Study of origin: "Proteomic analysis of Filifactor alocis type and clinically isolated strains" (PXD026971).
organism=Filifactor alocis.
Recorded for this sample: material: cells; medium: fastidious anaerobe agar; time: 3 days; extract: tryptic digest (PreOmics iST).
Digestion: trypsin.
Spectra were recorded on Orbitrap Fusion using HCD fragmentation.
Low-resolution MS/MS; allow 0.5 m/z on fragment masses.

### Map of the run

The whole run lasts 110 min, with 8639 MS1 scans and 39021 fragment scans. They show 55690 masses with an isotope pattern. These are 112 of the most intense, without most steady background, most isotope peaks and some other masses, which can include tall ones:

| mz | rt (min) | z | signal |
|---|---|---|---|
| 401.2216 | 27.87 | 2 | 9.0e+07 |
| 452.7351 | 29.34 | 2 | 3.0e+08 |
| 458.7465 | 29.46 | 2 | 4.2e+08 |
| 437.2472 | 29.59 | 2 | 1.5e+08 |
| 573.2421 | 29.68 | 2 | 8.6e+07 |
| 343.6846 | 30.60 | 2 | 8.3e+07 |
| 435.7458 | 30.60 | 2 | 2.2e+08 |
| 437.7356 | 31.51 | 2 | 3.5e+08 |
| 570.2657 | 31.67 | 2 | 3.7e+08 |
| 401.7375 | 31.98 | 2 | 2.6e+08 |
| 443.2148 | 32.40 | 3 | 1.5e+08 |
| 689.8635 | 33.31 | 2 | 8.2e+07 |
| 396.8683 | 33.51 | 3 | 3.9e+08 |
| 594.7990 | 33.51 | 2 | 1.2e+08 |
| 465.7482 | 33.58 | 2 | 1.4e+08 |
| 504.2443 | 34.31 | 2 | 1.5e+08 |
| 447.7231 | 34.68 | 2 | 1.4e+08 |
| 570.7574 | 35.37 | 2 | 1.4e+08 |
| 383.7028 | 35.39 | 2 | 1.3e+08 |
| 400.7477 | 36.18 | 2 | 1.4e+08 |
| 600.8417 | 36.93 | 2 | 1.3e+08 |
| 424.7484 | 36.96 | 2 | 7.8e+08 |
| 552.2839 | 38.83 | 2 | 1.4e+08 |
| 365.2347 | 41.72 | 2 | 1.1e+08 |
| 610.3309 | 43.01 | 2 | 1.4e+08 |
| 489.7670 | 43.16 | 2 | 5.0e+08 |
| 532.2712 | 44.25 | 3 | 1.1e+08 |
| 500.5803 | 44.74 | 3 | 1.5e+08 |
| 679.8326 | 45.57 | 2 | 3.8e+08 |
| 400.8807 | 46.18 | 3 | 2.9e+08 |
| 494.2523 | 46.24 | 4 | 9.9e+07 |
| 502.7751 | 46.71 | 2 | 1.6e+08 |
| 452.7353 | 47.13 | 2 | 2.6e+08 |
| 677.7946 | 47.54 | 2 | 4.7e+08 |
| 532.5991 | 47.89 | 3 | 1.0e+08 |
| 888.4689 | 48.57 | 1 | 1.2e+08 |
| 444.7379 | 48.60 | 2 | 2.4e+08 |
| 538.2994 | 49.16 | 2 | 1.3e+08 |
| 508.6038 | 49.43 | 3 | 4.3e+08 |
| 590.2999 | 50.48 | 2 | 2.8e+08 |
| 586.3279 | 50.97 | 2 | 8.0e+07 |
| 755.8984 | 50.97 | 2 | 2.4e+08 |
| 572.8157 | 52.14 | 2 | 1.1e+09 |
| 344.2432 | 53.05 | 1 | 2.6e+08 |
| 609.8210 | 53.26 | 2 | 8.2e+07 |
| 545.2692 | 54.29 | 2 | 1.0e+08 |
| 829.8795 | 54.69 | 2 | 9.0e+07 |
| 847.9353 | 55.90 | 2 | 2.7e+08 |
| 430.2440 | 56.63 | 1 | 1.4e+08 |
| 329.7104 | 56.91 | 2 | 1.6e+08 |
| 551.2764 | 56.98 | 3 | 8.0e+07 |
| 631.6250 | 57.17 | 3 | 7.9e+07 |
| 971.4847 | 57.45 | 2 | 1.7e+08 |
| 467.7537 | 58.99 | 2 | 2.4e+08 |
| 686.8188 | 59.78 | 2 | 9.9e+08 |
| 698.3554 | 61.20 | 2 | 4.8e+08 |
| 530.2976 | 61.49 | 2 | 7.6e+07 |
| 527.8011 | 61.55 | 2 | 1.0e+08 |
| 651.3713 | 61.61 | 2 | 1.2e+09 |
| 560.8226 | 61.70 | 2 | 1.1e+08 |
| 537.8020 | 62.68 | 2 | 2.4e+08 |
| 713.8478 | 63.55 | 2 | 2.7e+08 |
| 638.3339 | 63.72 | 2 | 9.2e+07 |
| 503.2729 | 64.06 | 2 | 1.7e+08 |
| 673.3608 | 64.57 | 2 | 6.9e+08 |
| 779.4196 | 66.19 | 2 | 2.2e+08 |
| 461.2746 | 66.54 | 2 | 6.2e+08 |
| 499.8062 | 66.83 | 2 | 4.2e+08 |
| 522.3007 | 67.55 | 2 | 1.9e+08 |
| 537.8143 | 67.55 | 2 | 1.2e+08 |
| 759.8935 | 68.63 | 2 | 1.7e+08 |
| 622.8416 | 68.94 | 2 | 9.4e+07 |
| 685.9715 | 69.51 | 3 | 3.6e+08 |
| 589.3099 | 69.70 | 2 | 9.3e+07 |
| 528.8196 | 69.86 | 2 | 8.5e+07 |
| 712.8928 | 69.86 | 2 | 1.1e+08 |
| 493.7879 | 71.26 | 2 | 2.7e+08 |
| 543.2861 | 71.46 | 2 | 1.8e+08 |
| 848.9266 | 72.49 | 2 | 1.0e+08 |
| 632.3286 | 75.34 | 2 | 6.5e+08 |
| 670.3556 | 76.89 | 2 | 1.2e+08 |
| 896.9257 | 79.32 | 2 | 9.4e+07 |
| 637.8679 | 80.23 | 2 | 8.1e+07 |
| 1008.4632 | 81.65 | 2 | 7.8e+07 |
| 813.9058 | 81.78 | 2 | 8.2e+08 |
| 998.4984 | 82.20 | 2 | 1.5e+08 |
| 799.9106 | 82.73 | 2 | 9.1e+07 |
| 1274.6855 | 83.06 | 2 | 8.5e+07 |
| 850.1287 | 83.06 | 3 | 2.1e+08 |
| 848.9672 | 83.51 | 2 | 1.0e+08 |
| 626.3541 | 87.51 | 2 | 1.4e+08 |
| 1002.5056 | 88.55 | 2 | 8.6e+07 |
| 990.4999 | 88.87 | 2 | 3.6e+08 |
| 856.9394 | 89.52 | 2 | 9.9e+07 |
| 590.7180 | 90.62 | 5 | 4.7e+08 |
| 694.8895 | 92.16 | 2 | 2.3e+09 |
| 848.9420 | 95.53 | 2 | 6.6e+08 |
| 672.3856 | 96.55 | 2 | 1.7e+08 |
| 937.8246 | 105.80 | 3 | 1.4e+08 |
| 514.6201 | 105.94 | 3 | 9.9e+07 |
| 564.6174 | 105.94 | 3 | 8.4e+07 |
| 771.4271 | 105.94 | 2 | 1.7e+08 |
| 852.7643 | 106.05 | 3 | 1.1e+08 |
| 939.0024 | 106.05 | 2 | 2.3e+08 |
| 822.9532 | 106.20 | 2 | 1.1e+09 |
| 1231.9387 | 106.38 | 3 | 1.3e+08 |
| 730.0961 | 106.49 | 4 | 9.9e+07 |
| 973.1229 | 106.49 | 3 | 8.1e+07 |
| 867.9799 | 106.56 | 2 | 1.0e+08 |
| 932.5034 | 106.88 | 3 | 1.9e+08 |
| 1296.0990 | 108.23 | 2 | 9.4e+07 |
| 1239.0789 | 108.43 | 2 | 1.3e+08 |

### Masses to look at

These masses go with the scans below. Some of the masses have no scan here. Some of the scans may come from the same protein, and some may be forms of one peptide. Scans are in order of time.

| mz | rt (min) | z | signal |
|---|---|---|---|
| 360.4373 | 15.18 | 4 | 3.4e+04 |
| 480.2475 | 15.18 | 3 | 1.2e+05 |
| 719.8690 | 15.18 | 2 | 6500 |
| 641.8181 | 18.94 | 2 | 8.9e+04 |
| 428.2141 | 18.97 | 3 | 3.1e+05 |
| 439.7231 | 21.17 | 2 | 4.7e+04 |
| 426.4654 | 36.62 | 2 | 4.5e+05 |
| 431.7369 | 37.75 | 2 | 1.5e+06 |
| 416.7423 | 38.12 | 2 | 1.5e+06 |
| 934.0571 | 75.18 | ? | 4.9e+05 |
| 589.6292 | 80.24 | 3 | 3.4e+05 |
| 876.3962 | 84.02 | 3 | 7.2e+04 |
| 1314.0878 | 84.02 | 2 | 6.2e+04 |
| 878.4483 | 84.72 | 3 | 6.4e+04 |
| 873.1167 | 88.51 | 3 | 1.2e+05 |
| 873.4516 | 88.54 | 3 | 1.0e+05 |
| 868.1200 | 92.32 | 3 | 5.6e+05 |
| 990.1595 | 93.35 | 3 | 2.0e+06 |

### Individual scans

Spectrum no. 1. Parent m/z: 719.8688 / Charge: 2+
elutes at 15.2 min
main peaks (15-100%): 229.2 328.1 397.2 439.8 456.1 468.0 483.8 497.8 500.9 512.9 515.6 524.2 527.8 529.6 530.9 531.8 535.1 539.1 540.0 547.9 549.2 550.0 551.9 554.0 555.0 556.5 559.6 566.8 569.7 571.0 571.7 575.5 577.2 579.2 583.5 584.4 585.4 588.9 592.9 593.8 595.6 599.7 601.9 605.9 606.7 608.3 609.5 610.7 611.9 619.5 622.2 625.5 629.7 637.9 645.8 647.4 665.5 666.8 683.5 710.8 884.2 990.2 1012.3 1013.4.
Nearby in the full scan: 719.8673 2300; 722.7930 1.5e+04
Fragment annotation: y7 884.2; y8 1012.3; y10++ 605.9; b3 328.1; b5 555.0; b8++ 439.8; y8-H2O++ 497.8; b9-NH3 990.2; p-H2O++ 710.8; y8 M+1 1013.4
Proposed peptides: {"EVVVQGEHEEKR": 0.99}
Source protein: DNA-directed RNA polymerase subunit beta' (rpoC, D6GQ34)

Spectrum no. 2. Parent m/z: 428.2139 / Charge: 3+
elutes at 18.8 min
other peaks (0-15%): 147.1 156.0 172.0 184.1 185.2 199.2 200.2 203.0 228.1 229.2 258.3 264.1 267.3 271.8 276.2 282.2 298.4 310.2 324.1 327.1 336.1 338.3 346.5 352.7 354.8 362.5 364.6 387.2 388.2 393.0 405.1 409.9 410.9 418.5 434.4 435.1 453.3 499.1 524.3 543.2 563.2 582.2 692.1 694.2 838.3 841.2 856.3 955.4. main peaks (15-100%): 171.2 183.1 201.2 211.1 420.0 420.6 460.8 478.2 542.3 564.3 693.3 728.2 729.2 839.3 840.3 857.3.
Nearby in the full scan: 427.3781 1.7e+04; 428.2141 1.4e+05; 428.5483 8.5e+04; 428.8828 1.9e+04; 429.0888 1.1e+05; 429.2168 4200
Fragment annotation: y1 147.1; y2 276.2; y3 405.1; y3++ 203.0; y4 542.3; y4++ 271.8; y5++ 336.1; y6 728.2; y6++ 364.6; y7 856.3; y8 955.4; y8++ 478.2; b2 229.2; y3-H2O 387.2; y4-H2O 524.3; b2-H2O 211.1; b3-H2O 310.2; a2 201.2; y4 M+1 543.2; y6 M+1 729.2
Proposed peptides: {"EVVVQGEHEEK": 0.99}
Source protein: DNA-directed RNA polymerase subunit beta' (rpoC, D6GQ34)

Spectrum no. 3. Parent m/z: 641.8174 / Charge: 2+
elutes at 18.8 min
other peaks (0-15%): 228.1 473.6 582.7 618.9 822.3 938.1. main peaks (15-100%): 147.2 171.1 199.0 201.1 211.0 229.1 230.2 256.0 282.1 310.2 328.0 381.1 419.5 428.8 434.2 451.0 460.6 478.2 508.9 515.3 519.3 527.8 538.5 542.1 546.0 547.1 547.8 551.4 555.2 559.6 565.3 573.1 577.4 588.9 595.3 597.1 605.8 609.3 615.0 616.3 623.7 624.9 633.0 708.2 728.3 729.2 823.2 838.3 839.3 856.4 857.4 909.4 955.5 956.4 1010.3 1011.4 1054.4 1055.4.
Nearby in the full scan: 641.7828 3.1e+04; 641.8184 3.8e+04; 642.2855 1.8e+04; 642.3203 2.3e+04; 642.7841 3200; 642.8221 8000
The same neutral mass as scan 2, in a different charge state and at about the same time. Recurring here: scan 2's b2, y1, y4, y6, y7, y8 and y8++.
Fragment annotation: y1 147.2; y4 542.1; y6 728.3; y7 856.4; y7++ 428.8; y8 955.5; y8++ 478.2; y9 1054.4; y9++ 527.8; y10++ 577.4; b2 229.1; b3 328.0; b5 555.2; b2-H2O 211.0; b3-H2O 310.2; b6-NH3 595.3; a2 201.1; p-H2O++ 633.0; y6 M+1 729.2; y7 M+1 857.4; y8 M+1 956.4; y9 M+1 1055.4
Proposed peptides: {"EVVVQGEHEEK": 0.99}
Source protein: DNA-directed RNA polymerase subunit beta' (rpoC, D6GQ34)

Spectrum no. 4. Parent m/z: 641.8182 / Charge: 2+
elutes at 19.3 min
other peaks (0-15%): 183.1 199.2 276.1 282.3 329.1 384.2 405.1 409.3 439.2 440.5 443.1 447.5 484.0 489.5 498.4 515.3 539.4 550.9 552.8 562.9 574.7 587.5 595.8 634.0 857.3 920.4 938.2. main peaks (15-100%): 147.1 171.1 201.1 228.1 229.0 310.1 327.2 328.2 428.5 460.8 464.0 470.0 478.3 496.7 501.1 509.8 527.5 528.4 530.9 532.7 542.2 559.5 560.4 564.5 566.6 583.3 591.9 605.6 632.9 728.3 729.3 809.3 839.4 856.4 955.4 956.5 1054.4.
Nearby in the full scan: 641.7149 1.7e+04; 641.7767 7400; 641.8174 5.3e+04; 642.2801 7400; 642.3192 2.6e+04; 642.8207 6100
The same precursor as scan 3 and at about the same time. Recurring here: scan 3's y1, y4, y6, y7, y8, y8++, y9 and y9++.
Fragment annotation: y1 147.1; y2 276.1; y3 405.1; y4 542.2; y6 728.3; y7 856.4; y8 955.4; y8++ 478.3; y9 1054.4; y9++ 527.5; b2 229.0; b3 328.2; b3-H2O 310.1; b4-H2O 409.3; a2 201.1; p-H2O++ 632.9; y6 M+1 729.3; y7 M+1 857.3; y8 M+1 956.5
Proposed peptides: {"EVVVQGEHEEK": 0.99}
Source protein: DNA-directed RNA polymerase subunit beta' (rpoC, D6GQ34)

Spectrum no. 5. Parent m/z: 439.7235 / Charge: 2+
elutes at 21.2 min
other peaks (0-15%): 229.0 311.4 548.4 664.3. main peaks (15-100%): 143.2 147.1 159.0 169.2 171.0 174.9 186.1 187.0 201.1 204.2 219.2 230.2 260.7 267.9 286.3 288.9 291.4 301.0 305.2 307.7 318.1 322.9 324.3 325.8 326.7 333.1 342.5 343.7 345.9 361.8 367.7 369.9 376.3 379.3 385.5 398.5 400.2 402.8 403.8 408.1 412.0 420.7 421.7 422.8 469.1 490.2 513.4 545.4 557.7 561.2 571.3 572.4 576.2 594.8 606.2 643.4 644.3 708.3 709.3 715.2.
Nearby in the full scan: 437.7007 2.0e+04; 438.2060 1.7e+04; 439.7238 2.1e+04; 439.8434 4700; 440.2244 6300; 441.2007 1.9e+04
Fragment annotation: y1 147.1; y2 204.2; y3 305.2; y4 376.3; y5 490.2; y6 561.2; y7 708.3; b2 171.0; b3 318.1; y2-H2O 186.1; y2-NH3 187.0; b8-NH3 715.2; a2 143.2; y7 M+1 709.3
Proposed peptides: {"GLM(+15.99)ANATGK": 0.90}
Source protein: DNA-directed RNA polymerase subunit beta' (rpoC, D6GQ34)

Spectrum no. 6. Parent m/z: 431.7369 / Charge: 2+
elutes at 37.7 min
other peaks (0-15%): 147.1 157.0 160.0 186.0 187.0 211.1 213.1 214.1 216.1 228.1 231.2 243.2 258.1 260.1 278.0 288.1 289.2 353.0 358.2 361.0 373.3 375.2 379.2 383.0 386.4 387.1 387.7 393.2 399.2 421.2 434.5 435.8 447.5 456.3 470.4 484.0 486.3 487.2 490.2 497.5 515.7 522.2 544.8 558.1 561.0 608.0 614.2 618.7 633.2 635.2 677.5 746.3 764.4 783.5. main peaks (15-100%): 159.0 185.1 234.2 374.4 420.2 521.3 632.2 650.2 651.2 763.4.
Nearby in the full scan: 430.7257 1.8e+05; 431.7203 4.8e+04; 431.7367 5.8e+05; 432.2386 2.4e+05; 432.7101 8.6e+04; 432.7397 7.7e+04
Fragment annotation: y1 147.1; y2 234.2; y3 420.2; y4 521.3; y5 650.2; y6 763.4; b2 213.1; y2-H2O 216.1; y5-H2O 632.2; y6-NH3 746.3; a2 185.1; immonium W 159.0; y3 M+1 421.2; y5 M+1 651.2; y6 M+1 764.4
Proposed peptides: {"VIETWSK": 0.95}
Source protein: DNA-directed RNA polymerase subunit beta' (rpoC, D6GQ34)

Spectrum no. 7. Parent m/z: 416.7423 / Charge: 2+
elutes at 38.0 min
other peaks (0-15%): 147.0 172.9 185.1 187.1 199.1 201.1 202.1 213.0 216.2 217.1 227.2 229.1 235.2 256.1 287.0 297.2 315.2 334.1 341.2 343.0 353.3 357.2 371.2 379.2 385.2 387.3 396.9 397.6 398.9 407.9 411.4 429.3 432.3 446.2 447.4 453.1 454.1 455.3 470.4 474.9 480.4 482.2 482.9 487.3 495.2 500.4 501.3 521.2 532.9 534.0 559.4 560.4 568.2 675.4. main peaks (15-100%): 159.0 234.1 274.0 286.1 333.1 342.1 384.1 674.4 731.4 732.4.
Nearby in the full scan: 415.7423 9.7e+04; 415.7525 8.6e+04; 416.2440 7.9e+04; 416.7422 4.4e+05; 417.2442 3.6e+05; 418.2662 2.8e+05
Fragment annotation: y1 147.0; y2 234.1; y3 333.1; y4 446.2; y5 559.4; y6 674.4; y7 731.4; b2 159.0; b3 274.0; b4 387.3; b3-H2O 256.1; b5-H2O 482.2; y4 M+1 447.4; y5 M+1 560.4; y6 M+1 675.4
Proposed peptides: {"TGDLLVSK": 0.99}
Source protein: DNA-directed RNA polymerase subunit beta' (rpoC, D6GQ34)

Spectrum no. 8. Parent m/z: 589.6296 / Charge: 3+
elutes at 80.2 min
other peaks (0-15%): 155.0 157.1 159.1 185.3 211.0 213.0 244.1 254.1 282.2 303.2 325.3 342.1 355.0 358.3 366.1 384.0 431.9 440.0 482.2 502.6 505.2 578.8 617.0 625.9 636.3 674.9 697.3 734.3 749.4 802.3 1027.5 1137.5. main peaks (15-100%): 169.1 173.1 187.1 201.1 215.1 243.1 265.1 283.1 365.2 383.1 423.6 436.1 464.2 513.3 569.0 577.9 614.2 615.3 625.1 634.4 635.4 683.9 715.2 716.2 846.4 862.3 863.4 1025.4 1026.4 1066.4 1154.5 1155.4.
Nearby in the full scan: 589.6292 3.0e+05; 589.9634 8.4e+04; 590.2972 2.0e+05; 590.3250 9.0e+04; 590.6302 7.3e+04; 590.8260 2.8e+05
Fragment annotation: y3 303.2; y6 614.2; y7 715.2; y7++ 358.3; y8 862.3; y8++ 431.9; y9 1025.4; y9++ 513.3; y10 1154.5; y10++ 577.9; y11++ 634.4; y12++ 683.9; y13++ 734.3; b2 187.1; y1-H2O 157.1; y7-H2O 697.3; y12-H2O++ 674.9; b4-H2O 383.1; b5-H2O 482.2; a2 159.1; b3-H2O or y8-H2O+++ 282.2; b4-H2O M+1 384.0; y6 M+1 615.3; y7 M+1 716.2; y8 M+1 863.4; y9 M+1 1026.4; y10 M+1 1155.4
Proposed peptides: {"EGLTVLEYFTSSHGAR": 0.99}
Source protein: DNA-directed RNA polymerase subunit beta' (rpoC, D6GQ34)

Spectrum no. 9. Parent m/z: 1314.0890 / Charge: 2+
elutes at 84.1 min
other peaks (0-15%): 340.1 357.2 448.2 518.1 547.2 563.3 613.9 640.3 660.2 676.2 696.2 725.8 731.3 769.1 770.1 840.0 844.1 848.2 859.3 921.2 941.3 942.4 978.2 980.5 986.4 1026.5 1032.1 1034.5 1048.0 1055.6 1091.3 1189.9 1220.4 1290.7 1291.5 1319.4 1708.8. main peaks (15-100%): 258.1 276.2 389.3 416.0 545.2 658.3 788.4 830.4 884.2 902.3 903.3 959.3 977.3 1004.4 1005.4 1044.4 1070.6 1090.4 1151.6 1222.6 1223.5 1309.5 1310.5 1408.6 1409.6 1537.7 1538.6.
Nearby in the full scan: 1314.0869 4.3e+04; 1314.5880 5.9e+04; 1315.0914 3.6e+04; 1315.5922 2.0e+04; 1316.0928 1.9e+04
Fragment annotation: y2 276.2; y3 389.3; y6 731.3; y7 788.4; y9 1004.4; y10 1151.6; y11 1222.6; y12 1309.5; y13 1408.6; y14 1537.7; y20++ 1055.6; b4 518.1; b6 676.2; b9 977.3; b10 1090.4; y2-H2O 258.1; y9-H2O 986.4; b3-H2O 340.1; b6-H2O 658.3; b8-H2O 902.3; b9-H2O 959.3; a5 547.2; b9 M+1 978.2; y9 M+1 1005.4; b10 M+1 1091.3; y11 M+1 1223.5; y12 M+1 1310.5; y13 M+1 1409.6; y14 M+1 1538.6
Proposed peptides: {"EIDC(+57.02)GTEDGIEVSAFTDGNEVIEK": 0.99}
Source protein: DNA-directed RNA polymerase subunit beta' (rpoC, D6GQ34)

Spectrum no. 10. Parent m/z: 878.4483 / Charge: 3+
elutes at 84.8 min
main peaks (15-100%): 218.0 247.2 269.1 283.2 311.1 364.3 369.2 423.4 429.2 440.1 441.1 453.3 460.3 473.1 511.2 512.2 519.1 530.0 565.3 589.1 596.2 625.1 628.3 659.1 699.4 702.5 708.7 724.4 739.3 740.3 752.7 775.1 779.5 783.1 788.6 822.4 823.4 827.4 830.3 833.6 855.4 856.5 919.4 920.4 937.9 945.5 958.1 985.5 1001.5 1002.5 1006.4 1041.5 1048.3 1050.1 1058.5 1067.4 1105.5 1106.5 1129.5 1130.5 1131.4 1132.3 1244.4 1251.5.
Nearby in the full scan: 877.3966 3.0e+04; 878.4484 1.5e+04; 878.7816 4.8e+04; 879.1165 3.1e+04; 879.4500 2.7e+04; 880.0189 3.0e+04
Fragment annotation: y3 423.4; y7 822.4; y8 919.4; y9 1048.3; y10 1105.5; y14++ 752.7; y15++ 788.6; b2 247.2; b6 589.1; b8 775.1; b10 945.5; b11 1058.5; b12 1129.5; b21++ 985.5; y15-H2O++ 779.5; b15-H2O++ 699.4; b5 or y8++ 460.3; y10 M+1 1106.5
Proposed peptides: {"M(+15.99)VGVGESVGIIAAQSIGEPGTQLTM(+15.99)R": 0.99}
Source protein: DNA-directed RNA polymerase subunit beta' (rpoC, D6GQ34)

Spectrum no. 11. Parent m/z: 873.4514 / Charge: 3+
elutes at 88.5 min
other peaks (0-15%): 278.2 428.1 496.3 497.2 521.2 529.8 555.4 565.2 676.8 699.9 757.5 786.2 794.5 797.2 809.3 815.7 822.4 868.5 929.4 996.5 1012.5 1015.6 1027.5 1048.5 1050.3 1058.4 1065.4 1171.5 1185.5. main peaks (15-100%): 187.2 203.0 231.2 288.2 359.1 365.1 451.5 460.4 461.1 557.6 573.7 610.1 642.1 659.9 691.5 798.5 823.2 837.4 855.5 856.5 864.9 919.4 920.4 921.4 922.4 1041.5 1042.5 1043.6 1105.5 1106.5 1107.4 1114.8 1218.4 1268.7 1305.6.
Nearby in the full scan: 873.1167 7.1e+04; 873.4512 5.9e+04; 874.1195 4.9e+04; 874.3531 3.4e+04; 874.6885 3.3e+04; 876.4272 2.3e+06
Fragment annotation: y7 822.4; y8 919.4; y8++ 460.4; y9 1048.5; y10 1105.5; y11 1218.4; y12 1305.6; b2 231.2; b3 288.2; b10 929.4; b11 1042.5; b22++ 1041.5; b15-H2O++ 691.5; a2 203.0; a4 359.1; y8 M+1 920.4; b11 M+1 1043.6; y10 M+1 1106.5
Proposed peptides: {"MVGVGESVGIIAAQSIGEPGTQLTM(+15.99)R via the M+1 peak": 0.90}
Source protein: DNA-directed RNA polymerase subunit beta' (rpoC, D6GQ34)

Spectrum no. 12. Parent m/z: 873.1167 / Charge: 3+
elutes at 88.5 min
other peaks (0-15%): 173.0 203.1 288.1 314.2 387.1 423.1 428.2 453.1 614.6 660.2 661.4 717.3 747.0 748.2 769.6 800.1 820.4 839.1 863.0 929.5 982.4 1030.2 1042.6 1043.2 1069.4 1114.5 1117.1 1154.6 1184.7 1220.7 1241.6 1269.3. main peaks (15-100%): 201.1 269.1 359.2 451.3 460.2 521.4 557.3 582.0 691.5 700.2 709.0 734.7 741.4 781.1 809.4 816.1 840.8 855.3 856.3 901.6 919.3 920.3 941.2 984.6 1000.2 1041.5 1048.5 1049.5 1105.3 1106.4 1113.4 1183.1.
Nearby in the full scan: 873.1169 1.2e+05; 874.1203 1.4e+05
Compared with scan 10, the neutral mass is about 15.99 Da lighter. The peaks in common include that scan's y3, y8, y9 and y10. Shifted by that mass: scan 10's b12 to 1113.4.
Fragment annotation: y3 423.1; y8 919.3; y8++ 460.2; y9 1048.5; y10 1105.3; y13++ 717.3; y17++ 901.6; b3 288.1; b4 387.1; b7 660.2; b9 816.1; b12 1113.4; b15++ 700.2; b22++ 1041.5; a2 203.1; y8 M+1 920.3; y9 M+1 1049.5; y10 M+1 1106.4; b12 M+1 1114.5
Proposed peptides: {"MVGVGESVGIIAAQSIGEPGTQLTM(+15.99)R": 0.99}
Source protein: DNA-directed RNA polymerase subunit beta' (rpoC, D6GQ34)

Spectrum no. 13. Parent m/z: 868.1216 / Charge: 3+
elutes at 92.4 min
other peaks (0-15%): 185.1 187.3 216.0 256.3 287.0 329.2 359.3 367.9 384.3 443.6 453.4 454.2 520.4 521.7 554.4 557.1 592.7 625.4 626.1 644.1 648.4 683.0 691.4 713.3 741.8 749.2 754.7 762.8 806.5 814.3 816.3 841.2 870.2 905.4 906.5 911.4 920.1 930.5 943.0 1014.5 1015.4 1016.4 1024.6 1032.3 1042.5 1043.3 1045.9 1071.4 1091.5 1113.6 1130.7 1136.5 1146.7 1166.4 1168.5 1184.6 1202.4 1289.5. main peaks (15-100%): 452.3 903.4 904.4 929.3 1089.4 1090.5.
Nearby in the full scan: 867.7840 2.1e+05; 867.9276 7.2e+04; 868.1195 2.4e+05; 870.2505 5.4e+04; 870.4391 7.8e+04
Fragment annotation: y4 520.4; y6 749.2; y7 806.5; y8 903.4; y8++ 452.3; y9 1032.3; y10 1089.4; y11 1202.4; y12 1289.5; b9 816.3; b10 929.3; b11 1042.5; b12 1113.6; y10-H2O 1071.4; b10-H2O 911.4; b11-H2O 1024.6; a11 or y9-H2O 1014.5; y8 M+1 904.4; b10 M+1 930.5; b11 M+1 1043.3; y10 M+1 1090.5
Proposed peptides: {"MVGVGESVGIIAAQSIGEPGTQLTMR via the M+1 peak": 0.99}
Source protein: DNA-directed RNA polymerase subunit beta' (rpoC, D6GQ34)

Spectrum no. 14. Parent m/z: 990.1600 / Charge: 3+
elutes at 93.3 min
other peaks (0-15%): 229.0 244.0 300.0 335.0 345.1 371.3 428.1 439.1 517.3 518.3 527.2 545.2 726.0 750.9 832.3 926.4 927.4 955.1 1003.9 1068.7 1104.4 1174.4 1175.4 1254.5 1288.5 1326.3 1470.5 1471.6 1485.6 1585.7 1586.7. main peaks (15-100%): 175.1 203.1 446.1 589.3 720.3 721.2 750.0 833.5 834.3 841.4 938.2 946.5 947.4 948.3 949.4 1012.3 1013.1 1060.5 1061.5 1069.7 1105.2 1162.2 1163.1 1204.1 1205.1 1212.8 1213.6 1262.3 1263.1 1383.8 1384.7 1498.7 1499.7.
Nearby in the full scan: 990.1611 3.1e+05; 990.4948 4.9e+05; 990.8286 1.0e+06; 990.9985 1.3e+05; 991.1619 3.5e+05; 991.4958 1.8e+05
Fragment annotation: y1 175.1; y5 518.3; y6 589.3; y7 720.3; y8 833.5; y9 947.4; y10 1060.5; y11 1174.4; y12 1288.5; y14 1498.7; y14++ 750.0; y15 1585.7; y22++ 1162.2; y23++ 1212.8; y24++ 1262.3; y25++ 1326.3; y26++ 1383.8; b2 203.1; b4 446.1; b5 545.2; b8 832.3; b14 1470.5; b18++ 955.1; b20++ 1068.7; b3-H2O 300.0; b4-H2O 428.1; b5-H2O 527.2; y7 M+1 721.2; y9 M+1 948.3; y10 M+1 1061.5; y11 M+1 1175.4; b14 M+1 1471.6; y14 M+1 1499.7
Proposed peptides: {"TTDQVTDALMGHLSPLNNINIMAQSGAR": 0.99}
Source protein: DNA-directed RNA polymerase subunit beta' (rpoC, D6GQ34)

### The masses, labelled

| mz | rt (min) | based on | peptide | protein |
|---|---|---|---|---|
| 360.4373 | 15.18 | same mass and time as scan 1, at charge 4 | EVVVQGEHEEKR | rpoC |
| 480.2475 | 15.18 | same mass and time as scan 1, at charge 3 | EVVVQGEHEEKR | rpoC |
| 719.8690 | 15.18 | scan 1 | EVVVQGEHEEKR | rpoC |
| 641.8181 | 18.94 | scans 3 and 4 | EVVVQGEHEEK | rpoC |
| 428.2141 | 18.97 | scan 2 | EVVVQGEHEEK | rpoC |
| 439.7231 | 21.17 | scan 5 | GLM(+15.99)ANATGK | rpoC |
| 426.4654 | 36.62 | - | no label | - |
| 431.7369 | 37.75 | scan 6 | VIETWSK | rpoC |
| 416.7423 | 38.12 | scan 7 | TGDLLVSK | rpoC |
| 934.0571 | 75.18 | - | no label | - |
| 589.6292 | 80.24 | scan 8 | EGLTVLEYFTSSHGAR | rpoC |
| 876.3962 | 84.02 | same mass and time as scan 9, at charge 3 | EIDC(+57.02)GTEDGIEVSAFTDGNEVIEK | rpoC |
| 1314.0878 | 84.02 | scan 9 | EIDC(+57.02)GTEDGIEVSAFTDGNEVIEK | rpoC |
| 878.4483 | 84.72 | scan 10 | M(+15.99)VGVGESVGIIAAQSIGEPGTQLTM(+15.99)R | rpoC |
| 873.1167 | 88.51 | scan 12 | MVGVGESVGIIAAQSIGEPGTQLTM(+15.99)R | rpoC |
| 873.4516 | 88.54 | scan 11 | MVGVGESVGIIAAQSIGEPGTQLTM(+15.99)R via the M+1 peak | rpoC |
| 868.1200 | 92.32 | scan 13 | MVGVGESVGIIAAQSIGEPGTQLTMR via the M+1 peak | rpoC |
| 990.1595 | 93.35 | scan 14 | TTDQVTDALMGHLSPLNNINIMAQSGAR | rpoC |

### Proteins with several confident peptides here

- Scans 1, 2, 3, 4, 5, 6, 7, 8, 9, 10, 11, 12, 13 and 14: 9 peptides of DNA-directed RNA polymerase subunit beta' (rpoC, D6GQ34). These scans cover residues 676-710, 724-732, 744-759, 790-813, 832-839, 887-912 and 963-974 of its 1222 residues.